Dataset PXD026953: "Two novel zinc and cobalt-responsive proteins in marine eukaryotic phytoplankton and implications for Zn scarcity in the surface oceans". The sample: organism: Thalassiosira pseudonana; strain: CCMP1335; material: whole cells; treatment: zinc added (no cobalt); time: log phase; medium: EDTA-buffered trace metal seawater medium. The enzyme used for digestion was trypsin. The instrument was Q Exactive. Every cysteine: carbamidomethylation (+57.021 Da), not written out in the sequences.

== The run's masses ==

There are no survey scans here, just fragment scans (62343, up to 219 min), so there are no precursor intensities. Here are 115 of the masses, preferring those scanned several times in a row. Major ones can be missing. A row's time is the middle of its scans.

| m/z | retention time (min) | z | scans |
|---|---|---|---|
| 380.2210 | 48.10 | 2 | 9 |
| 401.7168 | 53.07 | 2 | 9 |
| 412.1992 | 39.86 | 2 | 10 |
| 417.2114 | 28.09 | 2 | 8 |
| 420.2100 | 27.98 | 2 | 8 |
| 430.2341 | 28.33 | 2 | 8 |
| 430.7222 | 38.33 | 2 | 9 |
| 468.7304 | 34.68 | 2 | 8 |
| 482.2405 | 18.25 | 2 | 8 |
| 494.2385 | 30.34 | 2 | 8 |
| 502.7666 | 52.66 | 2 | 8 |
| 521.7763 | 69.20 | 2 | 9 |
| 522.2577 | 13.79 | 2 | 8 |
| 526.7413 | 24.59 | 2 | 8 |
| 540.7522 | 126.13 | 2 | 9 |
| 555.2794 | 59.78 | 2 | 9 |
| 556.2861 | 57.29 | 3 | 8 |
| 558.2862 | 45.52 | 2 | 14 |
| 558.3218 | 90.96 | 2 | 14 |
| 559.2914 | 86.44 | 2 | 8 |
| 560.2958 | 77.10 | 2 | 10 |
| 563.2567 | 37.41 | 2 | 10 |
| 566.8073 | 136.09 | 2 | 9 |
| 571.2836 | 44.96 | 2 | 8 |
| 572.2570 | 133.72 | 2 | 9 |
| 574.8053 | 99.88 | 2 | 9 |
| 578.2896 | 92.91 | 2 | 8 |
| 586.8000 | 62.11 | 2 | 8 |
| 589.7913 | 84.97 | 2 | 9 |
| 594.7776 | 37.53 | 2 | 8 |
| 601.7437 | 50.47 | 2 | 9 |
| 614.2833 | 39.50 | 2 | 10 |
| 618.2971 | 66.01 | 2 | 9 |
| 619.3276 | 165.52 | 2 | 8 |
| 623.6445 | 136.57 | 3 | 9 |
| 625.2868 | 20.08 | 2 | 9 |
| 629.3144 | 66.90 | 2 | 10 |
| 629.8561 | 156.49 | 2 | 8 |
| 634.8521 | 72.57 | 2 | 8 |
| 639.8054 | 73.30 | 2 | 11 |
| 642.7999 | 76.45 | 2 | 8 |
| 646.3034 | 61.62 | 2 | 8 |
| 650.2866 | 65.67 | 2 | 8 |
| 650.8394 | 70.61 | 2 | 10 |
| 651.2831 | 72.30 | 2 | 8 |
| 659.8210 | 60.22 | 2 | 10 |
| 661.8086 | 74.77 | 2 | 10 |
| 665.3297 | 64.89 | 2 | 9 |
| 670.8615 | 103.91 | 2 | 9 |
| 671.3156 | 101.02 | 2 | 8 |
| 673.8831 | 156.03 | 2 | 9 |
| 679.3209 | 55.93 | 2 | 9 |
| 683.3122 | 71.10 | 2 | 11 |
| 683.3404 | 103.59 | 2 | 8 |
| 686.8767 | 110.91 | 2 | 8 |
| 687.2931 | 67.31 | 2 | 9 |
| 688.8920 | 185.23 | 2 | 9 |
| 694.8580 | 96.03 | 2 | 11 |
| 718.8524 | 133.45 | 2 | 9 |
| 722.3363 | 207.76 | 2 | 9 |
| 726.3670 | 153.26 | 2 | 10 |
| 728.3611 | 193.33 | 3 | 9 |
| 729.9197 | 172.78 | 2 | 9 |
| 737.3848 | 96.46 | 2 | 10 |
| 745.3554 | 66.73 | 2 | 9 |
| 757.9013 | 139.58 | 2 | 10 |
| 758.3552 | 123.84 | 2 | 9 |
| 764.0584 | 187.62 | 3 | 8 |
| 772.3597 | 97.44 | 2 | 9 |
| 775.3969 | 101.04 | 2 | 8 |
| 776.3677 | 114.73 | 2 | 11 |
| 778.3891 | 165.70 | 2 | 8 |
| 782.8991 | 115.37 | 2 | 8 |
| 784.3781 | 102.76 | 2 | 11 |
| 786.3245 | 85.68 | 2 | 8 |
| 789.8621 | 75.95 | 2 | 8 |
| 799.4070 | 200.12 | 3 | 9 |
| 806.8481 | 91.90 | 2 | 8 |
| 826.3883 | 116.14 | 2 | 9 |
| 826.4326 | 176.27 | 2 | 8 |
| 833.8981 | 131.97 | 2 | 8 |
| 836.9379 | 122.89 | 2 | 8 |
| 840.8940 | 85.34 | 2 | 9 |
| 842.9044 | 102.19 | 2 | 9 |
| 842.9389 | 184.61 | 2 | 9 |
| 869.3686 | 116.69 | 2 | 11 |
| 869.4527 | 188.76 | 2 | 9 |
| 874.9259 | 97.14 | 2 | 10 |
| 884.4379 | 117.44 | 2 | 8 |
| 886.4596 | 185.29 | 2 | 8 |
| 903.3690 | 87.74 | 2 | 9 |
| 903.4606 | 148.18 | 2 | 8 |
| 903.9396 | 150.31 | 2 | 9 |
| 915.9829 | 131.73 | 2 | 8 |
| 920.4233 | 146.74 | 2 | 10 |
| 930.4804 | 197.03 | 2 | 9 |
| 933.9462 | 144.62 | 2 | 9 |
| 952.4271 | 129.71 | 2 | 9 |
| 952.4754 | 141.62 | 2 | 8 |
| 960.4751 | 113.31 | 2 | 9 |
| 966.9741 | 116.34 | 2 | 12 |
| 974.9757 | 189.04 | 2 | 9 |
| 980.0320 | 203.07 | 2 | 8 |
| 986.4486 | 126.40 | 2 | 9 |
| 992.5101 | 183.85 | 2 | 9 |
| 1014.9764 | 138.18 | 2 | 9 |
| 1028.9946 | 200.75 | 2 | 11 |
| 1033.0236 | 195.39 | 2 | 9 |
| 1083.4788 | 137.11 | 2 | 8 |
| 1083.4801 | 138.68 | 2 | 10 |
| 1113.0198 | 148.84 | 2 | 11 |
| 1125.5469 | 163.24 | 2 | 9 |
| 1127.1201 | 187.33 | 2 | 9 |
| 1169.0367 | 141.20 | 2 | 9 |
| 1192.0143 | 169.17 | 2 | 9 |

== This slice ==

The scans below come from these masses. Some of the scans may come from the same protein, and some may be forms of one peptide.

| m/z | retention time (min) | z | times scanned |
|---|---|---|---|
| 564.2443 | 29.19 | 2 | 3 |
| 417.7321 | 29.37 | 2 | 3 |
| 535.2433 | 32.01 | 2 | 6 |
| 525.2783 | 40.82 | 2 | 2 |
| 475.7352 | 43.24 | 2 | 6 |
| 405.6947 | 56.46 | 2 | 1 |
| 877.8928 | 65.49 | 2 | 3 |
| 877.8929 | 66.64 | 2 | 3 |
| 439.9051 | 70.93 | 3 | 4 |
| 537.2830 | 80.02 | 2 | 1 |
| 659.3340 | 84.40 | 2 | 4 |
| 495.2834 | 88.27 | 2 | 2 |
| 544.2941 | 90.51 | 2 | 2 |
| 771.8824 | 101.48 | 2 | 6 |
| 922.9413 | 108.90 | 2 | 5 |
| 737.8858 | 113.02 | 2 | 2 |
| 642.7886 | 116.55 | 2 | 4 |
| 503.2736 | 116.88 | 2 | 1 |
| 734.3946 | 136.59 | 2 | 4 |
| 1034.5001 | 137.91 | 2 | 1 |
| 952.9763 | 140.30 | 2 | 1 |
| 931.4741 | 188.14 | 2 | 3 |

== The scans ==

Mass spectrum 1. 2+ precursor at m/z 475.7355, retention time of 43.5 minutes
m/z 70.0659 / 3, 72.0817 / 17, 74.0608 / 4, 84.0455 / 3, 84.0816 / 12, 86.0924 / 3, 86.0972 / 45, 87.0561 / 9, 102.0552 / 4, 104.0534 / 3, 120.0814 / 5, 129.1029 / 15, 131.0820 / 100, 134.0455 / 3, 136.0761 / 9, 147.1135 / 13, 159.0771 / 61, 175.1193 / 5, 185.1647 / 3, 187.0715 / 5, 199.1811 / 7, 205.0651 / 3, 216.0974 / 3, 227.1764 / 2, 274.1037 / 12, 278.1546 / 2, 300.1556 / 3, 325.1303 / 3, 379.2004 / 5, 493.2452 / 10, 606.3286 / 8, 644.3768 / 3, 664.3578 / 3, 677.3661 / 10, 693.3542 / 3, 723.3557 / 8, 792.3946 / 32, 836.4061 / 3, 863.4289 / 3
Putative peptide: SADAINTMK (near certain)
Source protein: Fucoxanthin chlorophyll a/c light-harvesting protein (Lhcr11, B8BU33, Thalassiosira pseudonana)
Fragment annotation:
147.1135  y(1)
278.1546  y(2)
379.2004  y(3)
493.2452  y(4)
606.3286  y(5)
677.3661  y(6)
792.3946  y(7)
863.4289  y(8)
159.0771  b(2)
274.1037  b(3)
129.1029  y(1)-H2O
131.0820  a(2)
187.0715  internal AD
216.0974  internal NT
300.1556  internal DAI
74.0608  Imm-T
84.0816  Imm-K-NH3
86.0972  Imm-L/I
87.0561  Imm-N
104.0534  Imm-M

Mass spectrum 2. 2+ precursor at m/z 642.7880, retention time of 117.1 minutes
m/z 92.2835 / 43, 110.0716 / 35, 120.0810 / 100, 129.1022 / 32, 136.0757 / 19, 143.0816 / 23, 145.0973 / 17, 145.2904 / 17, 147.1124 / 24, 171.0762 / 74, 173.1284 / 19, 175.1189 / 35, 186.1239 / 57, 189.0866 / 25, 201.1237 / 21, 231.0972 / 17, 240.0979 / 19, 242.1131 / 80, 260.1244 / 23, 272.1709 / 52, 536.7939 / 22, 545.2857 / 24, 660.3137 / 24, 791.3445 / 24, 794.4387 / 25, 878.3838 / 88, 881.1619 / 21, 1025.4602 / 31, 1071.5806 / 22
Putative peptide: STAFSMDCIPR (near certain)
Source protein: NAD(P) transhydrogenase, mitochondrial (THAPSDRAFT_8524, B8C9R3, Thalassiosira pseudonana)
Fragment annotation:
175.1189  y(1)
272.1709  y(2)
545.2857  y(4)
660.3137  y(5)
791.3445  y(6)
878.3838  y(7)
1025.4602  y(8)
189.0866  b(2)
260.1244  b(3)
171.0762  b(2)-H2O
242.1131  b(3)-H2O
120.0810  Imm-F

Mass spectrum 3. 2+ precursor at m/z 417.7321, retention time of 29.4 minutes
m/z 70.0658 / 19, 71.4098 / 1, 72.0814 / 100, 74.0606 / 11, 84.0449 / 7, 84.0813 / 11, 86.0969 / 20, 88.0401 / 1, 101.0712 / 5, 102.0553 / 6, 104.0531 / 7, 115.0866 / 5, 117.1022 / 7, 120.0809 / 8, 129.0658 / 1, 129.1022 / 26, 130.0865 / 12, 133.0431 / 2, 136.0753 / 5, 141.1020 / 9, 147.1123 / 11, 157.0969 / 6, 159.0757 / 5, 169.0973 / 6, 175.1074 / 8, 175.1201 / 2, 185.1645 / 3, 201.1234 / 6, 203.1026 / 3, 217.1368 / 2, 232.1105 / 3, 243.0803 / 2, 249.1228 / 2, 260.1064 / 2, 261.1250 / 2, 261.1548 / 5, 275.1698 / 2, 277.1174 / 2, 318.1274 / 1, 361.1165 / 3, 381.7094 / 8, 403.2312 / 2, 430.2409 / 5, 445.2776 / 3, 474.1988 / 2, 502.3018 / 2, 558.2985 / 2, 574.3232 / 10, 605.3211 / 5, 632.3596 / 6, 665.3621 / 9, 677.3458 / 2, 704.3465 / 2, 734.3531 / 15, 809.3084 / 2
Putative peptide: APYVQGAK as its M+1 isotope (near certain)
Source protein: NAD(P) transhydrogenase, mitochondrial (THAPSDRAFT_8524, B8C9R3, Thalassiosira pseudonana)
Fragment annotation:
147.1123  y(1)
275.1698  y(3)
403.2312  y(4)
502.3018  y(5)
665.3621  y(6)
381.7094  y(7)^2+
169.0973  b(2)
129.1022  y(1)-H2O
130.0865  y(1)-NH3
201.1234  y(2)-NH3
141.1020  a(2)
129.0658  internal GA
261.1250  internal PY
70.0658  Imm-P
72.0814  Imm-V
84.0449  Imm-Q-NH3
84.0813  Imm-K-NH3
101.0712  Imm-Q
136.0753  Imm-Y

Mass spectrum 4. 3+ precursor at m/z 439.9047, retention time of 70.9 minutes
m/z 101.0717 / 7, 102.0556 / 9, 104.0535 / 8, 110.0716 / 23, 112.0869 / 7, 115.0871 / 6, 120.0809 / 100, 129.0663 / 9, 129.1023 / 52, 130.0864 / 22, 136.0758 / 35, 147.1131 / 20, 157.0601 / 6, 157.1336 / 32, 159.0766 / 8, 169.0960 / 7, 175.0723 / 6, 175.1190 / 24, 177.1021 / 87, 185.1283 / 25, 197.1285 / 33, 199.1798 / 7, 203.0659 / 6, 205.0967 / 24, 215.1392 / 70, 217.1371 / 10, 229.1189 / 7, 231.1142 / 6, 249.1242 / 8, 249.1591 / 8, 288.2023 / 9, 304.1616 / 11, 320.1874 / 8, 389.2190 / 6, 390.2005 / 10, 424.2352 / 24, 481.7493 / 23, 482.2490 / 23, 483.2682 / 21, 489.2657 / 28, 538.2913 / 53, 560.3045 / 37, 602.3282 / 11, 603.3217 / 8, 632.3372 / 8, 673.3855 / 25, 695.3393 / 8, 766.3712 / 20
Putative peptide: not identified

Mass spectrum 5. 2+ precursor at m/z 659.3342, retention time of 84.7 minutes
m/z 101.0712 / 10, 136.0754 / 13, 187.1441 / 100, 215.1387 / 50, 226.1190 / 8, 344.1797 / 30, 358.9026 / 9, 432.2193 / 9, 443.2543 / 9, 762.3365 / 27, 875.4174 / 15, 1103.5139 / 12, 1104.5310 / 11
Putative peptide: TIEVLNTDAEGR (very likely)
Source protein: Cytosol aminopeptidase domain-containing protein (THAPSDRAFT_29314, B8C861, Thalassiosira pseudonana)
Fragment annotation:
432.2193  y(4)
762.3365  y(7)
875.4174  y(8)
1103.5139  y(10)
215.1387  b(2)
344.1797  b(3)
443.2543  b(4)
187.1441  a(2)

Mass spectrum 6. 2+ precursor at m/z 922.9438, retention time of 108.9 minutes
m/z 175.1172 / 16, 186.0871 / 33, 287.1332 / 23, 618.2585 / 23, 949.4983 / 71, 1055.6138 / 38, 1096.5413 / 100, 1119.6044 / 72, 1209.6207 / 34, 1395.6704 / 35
Putative peptide: GQTYDALSSQANITGYR (very likely)
Source protein: NAD(P) transhydrogenase, mitochondrial (THAPSDRAFT_8524, B8C9R3, Thalassiosira pseudonana)
Fragment annotation:
175.1172  y(1)
1096.5413  y(10)
1209.6207  y(11)
1395.6704  y(13)
186.0871  b(2)
287.1332  b(3)
618.2585  b(6)-H2O

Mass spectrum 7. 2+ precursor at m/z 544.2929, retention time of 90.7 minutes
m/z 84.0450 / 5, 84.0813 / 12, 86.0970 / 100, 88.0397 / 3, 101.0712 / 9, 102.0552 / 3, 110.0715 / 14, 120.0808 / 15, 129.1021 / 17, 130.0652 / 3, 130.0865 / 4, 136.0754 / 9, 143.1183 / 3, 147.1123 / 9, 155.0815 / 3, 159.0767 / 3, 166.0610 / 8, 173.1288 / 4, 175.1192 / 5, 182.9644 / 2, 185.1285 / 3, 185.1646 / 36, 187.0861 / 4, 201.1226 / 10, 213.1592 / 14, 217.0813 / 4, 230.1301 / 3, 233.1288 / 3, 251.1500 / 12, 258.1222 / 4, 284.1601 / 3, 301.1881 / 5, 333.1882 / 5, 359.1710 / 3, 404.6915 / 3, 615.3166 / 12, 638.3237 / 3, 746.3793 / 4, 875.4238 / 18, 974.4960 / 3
Putative peptide: IVEADQVWK (near certain)
Source protein: NAD(P) transhydrogenase, mitochondrial (THAPSDRAFT_8524, B8C9R3, Thalassiosira pseudonana)
Fragment annotation:
147.1123  y(1)
333.1882  y(2)
746.3793  y(6)
875.4238  y(7)
974.4960  y(8)
213.1592  b(2)
129.1021  y(1)-H2O
130.0865  y(1)-NH3
185.1646  a(2)
84.0450  Imm-E-H2O
84.0813  Imm-K-NH3
86.0970  Imm-L/I
88.0397  Imm-D
101.0712  Imm-Q
102.0552  Imm-E

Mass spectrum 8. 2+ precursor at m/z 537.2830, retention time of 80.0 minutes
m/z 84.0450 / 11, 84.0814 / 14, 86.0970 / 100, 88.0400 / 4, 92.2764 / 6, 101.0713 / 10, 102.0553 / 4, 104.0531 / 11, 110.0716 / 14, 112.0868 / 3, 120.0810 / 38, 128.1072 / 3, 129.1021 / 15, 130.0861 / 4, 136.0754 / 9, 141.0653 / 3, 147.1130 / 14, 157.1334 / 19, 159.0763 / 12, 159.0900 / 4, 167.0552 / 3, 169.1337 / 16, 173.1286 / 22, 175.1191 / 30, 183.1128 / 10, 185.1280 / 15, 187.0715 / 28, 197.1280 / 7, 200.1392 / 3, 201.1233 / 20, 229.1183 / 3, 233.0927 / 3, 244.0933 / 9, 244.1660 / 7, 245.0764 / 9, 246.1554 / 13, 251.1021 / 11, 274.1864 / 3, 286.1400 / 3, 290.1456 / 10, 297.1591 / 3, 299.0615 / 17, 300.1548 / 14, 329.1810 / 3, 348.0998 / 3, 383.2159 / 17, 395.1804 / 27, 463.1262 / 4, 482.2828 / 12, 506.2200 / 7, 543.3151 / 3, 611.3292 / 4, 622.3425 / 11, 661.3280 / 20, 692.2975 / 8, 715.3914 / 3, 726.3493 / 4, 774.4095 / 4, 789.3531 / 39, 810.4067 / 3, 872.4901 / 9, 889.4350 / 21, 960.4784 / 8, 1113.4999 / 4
Putative peptide: IADISNLGDR (near certain)
Source protein: Cytosol aminopeptidase domain-containing protein (THAPSDRAFT_29314, B8C861, Thalassiosira pseudonana)
Fragment annotation:
175.1191  y(1)
290.1456  y(2)
661.3280  y(6)
774.4095  y(7)
889.4350  y(8)
960.4784  y(9)
185.1280  b(2)
300.1548  b(3)
157.1334  a(2)
286.1400  internal LGD
86.0970  Imm-L/I
88.0400  Imm-D
112.0868  Imm-R-NH3

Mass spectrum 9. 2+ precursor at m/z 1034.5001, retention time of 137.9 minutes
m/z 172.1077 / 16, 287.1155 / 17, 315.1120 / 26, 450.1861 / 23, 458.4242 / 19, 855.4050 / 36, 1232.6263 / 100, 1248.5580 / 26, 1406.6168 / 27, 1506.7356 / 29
Putative peptide: EREFRHDVMGHVHAYGK (toss-up)
Source protein: Adenylosuccinate lyase (CDEB00056_LOCUS2374, A0A7S3PWJ1, Chaetoceros debilis), if the peptide is right
Fragment annotation:
1506.7356  y(13)
855.4050  b(6)

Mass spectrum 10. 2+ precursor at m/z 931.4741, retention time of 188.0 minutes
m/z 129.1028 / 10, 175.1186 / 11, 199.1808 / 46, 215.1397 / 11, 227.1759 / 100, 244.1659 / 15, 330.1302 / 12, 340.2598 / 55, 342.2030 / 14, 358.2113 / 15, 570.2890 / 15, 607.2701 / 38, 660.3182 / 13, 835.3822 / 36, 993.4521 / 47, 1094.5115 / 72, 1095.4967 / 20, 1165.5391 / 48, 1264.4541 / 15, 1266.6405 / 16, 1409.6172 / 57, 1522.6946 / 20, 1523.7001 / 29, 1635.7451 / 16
Putative peptide: ILLLDEATSALDSESER (near certain)
Source protein: ABC transporter (THAPSDRAFT_22016, B8BWG8, Thalassiosira pseudonana)
Fragment annotation:
175.1186  y(1)
607.2701  y(5)
835.3822  y(7)
993.4521  y(9)
1094.5115  y(10)
1165.5391  y(11)
1409.6172  y(13)
1522.6946  y(14)
227.1759  b(2)
340.2598  b(3)
199.1808  a(2)
342.2030  internal LLD
1523.7001  y(14) iso1

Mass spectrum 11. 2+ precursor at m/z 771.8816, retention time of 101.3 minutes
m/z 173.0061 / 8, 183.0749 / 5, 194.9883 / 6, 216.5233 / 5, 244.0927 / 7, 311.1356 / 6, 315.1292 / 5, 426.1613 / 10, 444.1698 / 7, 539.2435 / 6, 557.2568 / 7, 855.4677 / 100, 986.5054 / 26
Putative peptide: EAQDLMPGGVSSPVR (toss-up)
Source protein: glutamate-1-semialdehyde 2,1-aminomutase (THAPS_258111, B5YMQ0, Thalassiosira pseudonana), if the peptide is right
Fragment annotation:
855.4677  y(9)
986.5054  y(10)
444.1698  b(4)
557.2568  b(5)
183.0749  b(2)-H2O
311.1356  b(3)-H2O
426.1613  b(4)-H2O
539.2435  b(5)-H2O
244.0927  internal QD
315.1292  internal AQD

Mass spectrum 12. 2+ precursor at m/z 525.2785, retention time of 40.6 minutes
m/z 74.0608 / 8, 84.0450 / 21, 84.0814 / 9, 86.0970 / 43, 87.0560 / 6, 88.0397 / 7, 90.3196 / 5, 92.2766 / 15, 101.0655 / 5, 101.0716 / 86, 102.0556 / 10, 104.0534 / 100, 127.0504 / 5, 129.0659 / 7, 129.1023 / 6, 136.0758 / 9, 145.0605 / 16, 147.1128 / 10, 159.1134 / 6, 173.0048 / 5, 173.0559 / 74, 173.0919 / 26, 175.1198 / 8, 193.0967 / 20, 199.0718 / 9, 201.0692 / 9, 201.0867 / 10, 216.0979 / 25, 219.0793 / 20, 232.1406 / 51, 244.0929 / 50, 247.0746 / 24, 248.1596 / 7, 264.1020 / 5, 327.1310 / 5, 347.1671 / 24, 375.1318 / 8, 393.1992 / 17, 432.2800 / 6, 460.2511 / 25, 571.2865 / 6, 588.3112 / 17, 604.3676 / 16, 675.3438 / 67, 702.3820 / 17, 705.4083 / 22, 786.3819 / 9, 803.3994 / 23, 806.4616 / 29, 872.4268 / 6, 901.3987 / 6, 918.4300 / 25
Putative peptide: DGATTTALATK (near certain)
Source protein: ABC transporter (THAPSDRAFT_22016, B8BWG8, Thalassiosira pseudonana)
Fragment annotation:
147.1128  y(1)
248.1596  y(2)
432.2800  y(4)
604.3676  y(6)
705.4083  y(7)
806.4616  y(8)
173.0559  b(2)
244.0929  b(3)
129.1023  y(1)-H2O
327.1310  b(4)-H2O
88.0397  a(1)
145.0605  a(2)
216.0979  a(3)
74.0608  Imm-T
84.0814  Imm-K-NH3
86.0970  Imm-L/I

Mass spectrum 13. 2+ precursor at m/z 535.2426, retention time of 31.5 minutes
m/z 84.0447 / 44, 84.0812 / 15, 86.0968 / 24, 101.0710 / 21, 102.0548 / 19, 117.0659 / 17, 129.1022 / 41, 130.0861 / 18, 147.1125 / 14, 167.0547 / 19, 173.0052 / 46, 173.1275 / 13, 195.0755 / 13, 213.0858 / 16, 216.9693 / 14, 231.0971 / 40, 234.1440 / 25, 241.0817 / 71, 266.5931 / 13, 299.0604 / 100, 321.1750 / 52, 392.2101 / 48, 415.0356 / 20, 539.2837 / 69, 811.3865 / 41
Putative peptide: EEGSQFASSK (near certain)
Source protein: Uncharacterized protein (THAPSDRAFT_268713, B8BZQ3, Thalassiosira pseudonana)
Fragment annotation:
147.1125  y(1)
234.1440  y(2)
321.1750  y(3)
392.2101  y(4)
539.2837  y(5)
811.3865  y(8)
129.1022  y(1)-H2O
130.0861  y(1)-NH3
241.0817  b(2)-H2O
102.0548  a(1)
231.0971  a(2)
84.0447  Imm-E-H2O
84.0812  Imm-K-NH3
101.0710  Imm-Q

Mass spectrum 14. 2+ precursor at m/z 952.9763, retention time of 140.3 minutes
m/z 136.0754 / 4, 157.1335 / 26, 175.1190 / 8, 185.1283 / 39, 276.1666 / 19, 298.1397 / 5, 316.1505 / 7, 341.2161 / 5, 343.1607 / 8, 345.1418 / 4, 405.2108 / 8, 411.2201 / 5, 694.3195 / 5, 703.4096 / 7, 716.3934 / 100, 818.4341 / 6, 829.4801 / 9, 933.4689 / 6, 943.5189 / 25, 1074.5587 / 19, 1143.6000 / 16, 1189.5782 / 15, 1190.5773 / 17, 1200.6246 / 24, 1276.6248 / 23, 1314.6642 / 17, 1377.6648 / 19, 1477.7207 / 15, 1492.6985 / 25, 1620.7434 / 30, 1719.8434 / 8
Putative peptide: no confident match
Part of the spectrum fits: AIVGADTSDMNLPTLETR, charge 2, m/z 952.48; its peaks: y(1) 175.1190, b(2) 185.1283, y(2) 276.1666, b(4) 341.2161, y(3) 405.2108, y(6) 716.3934, y(7) 829.4801, y(8) 943.5189, y(9) 1074.5587, y(11) 1276.6248, y(12) 1377.6648, y(13) 1492.6985, y(15) 1620.7434

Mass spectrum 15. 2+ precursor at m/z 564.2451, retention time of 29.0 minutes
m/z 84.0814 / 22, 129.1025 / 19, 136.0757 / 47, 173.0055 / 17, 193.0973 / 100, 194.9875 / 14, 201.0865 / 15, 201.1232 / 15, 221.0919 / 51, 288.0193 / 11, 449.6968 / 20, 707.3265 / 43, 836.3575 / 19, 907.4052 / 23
Putative peptide: GYAESEGDATK (very likely)
Source protein: Uncharacterized protein (THAPSDRAFT_24965, B8CD32, Thalassiosira pseudonana)
Fragment annotation:
707.3265  y(7)
836.3575  y(8)
907.4052  y(9)
221.0919  b(2)
129.1025  y(1)-H2O
193.0973  a(2)
201.0865  internal AE
84.0814  Imm-K-NH3
136.0757  Imm-Y

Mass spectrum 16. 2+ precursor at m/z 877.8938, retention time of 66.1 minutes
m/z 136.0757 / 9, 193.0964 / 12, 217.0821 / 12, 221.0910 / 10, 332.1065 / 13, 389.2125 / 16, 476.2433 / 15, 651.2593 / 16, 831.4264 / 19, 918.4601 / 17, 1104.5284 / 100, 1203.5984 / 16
Putative peptide: GYDTDVGESGGQLSGGQK (very likely)
Source protein: ABC transporter (THAPSDRAFT_22016, B8BWG8, Thalassiosira pseudonana)
Fragment annotation:
389.2125  y(4)
476.2433  y(5)
831.4264  y(9)
918.4601  y(10)
1104.5284  y(12)
1203.5984  y(13)
221.0910  b(2)
651.2593  b(6)
193.0964  a(2)
217.0821  internal DT
332.1065  internal DTD
136.0757  Imm-Y

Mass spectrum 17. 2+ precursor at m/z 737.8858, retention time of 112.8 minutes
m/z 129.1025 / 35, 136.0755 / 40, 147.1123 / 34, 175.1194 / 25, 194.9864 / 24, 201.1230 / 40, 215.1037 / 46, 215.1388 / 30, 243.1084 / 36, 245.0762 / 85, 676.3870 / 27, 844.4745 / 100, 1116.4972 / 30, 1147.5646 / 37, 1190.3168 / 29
Putative peptide: VDLTSDPASLTEVK (very likely)
Source protein: Transmembrane 9 superfamily member (THAPSDRAFT_40868, B8C415, Thalassiosira pseudonana)
Fragment annotation:
147.1123  y(1)
676.3870  y(6)
844.4745  y(8)
1147.5646  y(11)
215.1037  b(2)
129.1025  y(1)-H2O

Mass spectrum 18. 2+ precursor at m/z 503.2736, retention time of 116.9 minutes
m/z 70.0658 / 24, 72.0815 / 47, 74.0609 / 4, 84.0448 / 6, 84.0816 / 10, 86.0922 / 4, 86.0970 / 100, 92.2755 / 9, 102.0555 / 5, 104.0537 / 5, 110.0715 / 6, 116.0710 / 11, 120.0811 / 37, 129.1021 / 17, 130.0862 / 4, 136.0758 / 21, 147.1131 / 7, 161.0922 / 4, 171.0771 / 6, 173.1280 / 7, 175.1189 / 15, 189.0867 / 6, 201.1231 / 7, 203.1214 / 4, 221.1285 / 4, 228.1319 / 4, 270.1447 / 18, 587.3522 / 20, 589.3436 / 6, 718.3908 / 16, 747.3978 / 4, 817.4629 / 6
Putative peptide: STVMGLIER (near certain)
Source protein: ABC transporter (THAPSDRAFT_22016, B8BWG8, Thalassiosira pseudonana)
Fragment annotation:
175.1189  y(1)
587.3522  y(5)
718.3908  y(6)
817.4629  y(7)
189.0867  b(2)
171.0771  b(2)-H2O
270.1447  b(3)-H2O
161.0922  a(2)
173.1280  internal TV-CO
201.1231  internal TV
72.0815  Imm-V
74.0609  Imm-T
84.0448  Imm-E-H2O
86.0970  Imm-L/I
102.0555  Imm-E
104.0537  Imm-M

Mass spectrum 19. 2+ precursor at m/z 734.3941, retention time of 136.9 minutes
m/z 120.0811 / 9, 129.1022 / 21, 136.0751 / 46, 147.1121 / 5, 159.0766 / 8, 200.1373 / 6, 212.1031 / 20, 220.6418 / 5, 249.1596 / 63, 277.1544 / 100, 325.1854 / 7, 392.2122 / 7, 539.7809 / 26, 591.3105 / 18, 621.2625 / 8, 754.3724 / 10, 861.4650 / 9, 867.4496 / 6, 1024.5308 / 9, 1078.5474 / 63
Putative peptide: YLLPNLYAQGTSK (near certain)
Source protein: Uncharacterized protein (THAPSDRAFT_24965, B8CD32, Thalassiosira pseudonana)
Fragment annotation:
147.1121  y(1)
392.2122  y(4)
591.3105  y(6)
754.3724  y(7)
867.4496  y(8)
1078.5474  y(10)
539.7809  y(10)^2+
277.1544  b(2)
129.1022  y(1)-H2O
249.1596  a(2)
159.0766  internal GT
212.1031  internal PN
325.1854  internal LPN
136.0751  Imm-Y

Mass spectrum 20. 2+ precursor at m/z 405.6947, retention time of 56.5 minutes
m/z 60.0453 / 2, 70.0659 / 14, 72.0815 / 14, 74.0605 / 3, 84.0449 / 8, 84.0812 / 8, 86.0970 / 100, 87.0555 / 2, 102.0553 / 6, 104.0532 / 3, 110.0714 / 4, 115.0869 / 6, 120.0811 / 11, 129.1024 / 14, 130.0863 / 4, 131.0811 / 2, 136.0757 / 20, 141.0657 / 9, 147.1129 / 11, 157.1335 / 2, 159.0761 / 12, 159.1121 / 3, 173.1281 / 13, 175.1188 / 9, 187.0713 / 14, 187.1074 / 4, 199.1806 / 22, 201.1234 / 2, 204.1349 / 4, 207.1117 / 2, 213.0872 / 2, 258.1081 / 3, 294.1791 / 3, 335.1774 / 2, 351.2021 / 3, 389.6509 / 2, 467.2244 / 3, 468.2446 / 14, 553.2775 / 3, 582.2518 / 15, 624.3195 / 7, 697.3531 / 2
Putative peptide: ADAAMFGK (near certain)
Source protein: glutamate-1-semialdehyde 2,1-aminomutase (THAPS_258111, B5YMQ0, Thalassiosira pseudonana)
Fragment annotation:
147.1129  y(1)
204.1349  y(2)
351.2021  y(3)
553.2775  y(5)
624.3195  y(6)
187.0713  b(2)
258.1081  b(3)
129.1024  y(1)-H2O
130.0863  y(1)-NH3
187.1074  y(2)-NH3
159.0761  a(2)
84.0812  Imm-K-NH3
104.0532  Imm-M
120.0811  Imm-F

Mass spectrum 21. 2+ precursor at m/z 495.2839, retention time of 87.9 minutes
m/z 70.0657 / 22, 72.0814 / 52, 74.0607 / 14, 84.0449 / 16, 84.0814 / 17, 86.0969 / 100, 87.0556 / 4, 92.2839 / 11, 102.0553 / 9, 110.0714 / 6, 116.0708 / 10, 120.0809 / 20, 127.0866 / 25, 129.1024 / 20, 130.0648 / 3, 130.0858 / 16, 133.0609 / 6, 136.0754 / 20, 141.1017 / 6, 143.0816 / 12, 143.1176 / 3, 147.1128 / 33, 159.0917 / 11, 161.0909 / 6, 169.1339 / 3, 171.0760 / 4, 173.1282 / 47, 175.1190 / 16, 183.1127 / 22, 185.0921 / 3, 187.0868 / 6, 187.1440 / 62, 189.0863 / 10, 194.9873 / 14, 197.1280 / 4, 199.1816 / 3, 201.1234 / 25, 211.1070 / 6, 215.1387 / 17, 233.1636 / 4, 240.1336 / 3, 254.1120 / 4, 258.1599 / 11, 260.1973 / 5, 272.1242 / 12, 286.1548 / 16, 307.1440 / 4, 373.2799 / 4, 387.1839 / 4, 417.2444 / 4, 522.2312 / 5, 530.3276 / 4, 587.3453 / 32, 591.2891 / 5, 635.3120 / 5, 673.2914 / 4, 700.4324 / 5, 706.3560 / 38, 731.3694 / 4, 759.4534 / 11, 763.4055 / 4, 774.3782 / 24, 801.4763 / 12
Putative peptide: STTIGLIER (near certain)
Source protein: ABC transporter (THAPSDRAFT_22016, B8BWG8, Thalassiosira pseudonana)
Fragment annotation:
175.1190  y(1)
417.2444  y(3)
530.3276  y(4)
587.3453  y(5)
700.4324  y(6)
801.4763  y(7)
189.0863  b(2)
171.0760  b(2)-H2O
272.1242  b(3)-H2O
161.0909  a(2)
74.0607  Imm-T
84.0449  Imm-E-H2O
86.0969  Imm-L/I
102.0553  Imm-E

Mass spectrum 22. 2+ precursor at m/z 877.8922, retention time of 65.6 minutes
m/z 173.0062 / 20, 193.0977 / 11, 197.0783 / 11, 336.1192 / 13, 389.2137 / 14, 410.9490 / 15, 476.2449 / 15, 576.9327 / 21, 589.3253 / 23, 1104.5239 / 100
The same precursor as scan 16. Shared peaks include that scan's y(4), y(5) and y(12).
Putative peptide: GYDTDVGESGGQLSGGQK (very likely)
Source protein: ABC transporter (THAPSDRAFT_22016, B8BWG8, Thalassiosira pseudonana)
Fragment annotation:
389.2137  y(4)
476.2449  y(5)
589.3253  y(6)
1104.5239  y(12)
336.1192  b(3)
193.0977  a(2)

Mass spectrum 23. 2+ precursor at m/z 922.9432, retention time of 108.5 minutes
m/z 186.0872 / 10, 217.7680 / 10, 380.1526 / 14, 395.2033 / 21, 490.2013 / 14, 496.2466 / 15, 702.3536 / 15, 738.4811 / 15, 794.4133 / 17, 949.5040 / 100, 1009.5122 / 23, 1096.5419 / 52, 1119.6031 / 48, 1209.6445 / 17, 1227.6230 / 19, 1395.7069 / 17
Same precursor as scan 6 and at about the same time. Shared peaks include scan 6's b(2), y(10) and y(11).
Putative peptide: GQTYDALSSQANITGYR (near certain)
Source protein: NAD(P) transhydrogenase, mitochondrial (THAPSDRAFT_8524, B8C9R3, Thalassiosira pseudonana)
Fragment annotation:
395.2033  y(3)
496.2466  y(4)
794.4133  y(7)
1009.5122  y(9)
1096.5419  y(10)
1209.6445  y(11)
1395.7069  y(13)
186.0872  b(2)

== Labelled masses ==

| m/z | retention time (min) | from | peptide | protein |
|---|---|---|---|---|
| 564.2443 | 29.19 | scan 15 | GYAESEGDATK | Uncharacterized protein (B8CD32) |
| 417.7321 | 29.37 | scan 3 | APYVQGAK as its M+1 isotope | NAD(P) transhydrogenase, mitochondrial (B8C9R3) |
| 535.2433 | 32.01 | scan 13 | EEGSQFASSK | Uncharacterized protein (B8BZQ3) |
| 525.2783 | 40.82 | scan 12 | DGATTTALATK | ABC transporter (B8BWG8) |
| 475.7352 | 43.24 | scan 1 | SADAINTMK | Lhcr11 |
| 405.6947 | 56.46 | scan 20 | ADAAMFGK | glutamate-1-semialdehyde 2,1-aminomutase (B5YMQ0) |
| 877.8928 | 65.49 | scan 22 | GYDTDVGESGGQLSGGQK | ABC transporter (B8BWG8) |
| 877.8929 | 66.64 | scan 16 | GYDTDVGESGGQLSGGQK | ABC transporter (B8BWG8) |
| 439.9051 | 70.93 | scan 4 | unknown | - |
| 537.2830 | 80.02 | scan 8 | IADISNLGDR | Cytosol aminopeptidase domain-containing protein (B8C861) |
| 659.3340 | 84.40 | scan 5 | TIEVLNTDAEGR | Cytosol aminopeptidase domain-containing protein (B8C861) |
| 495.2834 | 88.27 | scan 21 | STTIGLIER | ABC transporter (B8BWG8) |
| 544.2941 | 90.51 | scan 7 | IVEADQVWK | NAD(P) transhydrogenase, mitochondrial (B8C9R3) |
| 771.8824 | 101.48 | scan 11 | EAQDLMPGGVSSPVR (uncertain) | glutamate-1-semialdehyde 2,1-aminomutase (B5YMQ0), if the peptide is right |
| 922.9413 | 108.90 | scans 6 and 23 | GQTYDALSSQANITGYR | NAD(P) transhydrogenase, mitochondrial (B8C9R3) |
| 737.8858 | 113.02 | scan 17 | VDLTSDPASLTEVK | Transmembrane 9 superfamily member (B8C415) |
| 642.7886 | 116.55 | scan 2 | STAFSMDCIPR | NAD(P) transhydrogenase, mitochondrial (B8C9R3) |
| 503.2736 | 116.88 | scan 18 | STVMGLIER | ABC transporter (B8BWG8) |
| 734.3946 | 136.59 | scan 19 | YLLPNLYAQGTSK | Uncharacterized protein (B8CD32) |
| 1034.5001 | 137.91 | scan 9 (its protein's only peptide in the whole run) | EREFRHDVMGHVHAYGK (only a guess) | Adenylosuccinate lyase (A0A7S3PWJ1), if the peptide is right (rests on one peptide) |
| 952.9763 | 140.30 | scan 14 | unknown | - |
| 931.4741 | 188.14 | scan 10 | ILLLDEATSALDSESER | ABC transporter (B8BWG8) |

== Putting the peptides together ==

- Scans 2, 3, 6, 7 and 23: 4 peptides of NAD(P) transhydrogenase, mitochondrial (THAPSDRAFT_8524, B8C9R3, Thalassiosira pseudonana). These scans cover residues 116-124, 169-179, 184-200 and 458-465 of its 1071 residues.
- Scans 5 and 8: 2 peptides of Cytosol aminopeptidase domain-containing protein (THAPSDRAFT_29314, B8C861, Thalassiosira pseudonana). These scans cover residues 113-124 and 203-212 of its 266 residues.
- Scans 10, 12, 16, 18, 21 and 22: 5 peptides of ABC transporter (THAPSDRAFT_22016, B8BWG8, Thalassiosira pseudonana). These scans cover residues 104-114, 562-570, 862-870, 947-964 and 979-995 of its 1460 residues.
- Scans 15 and 19: 2 peptides of Uncharacterized protein (THAPSDRAFT_24965, B8CD32, Thalassiosira pseudonana). These scans cover residues 82-94 and 148-158 of its 193 residues.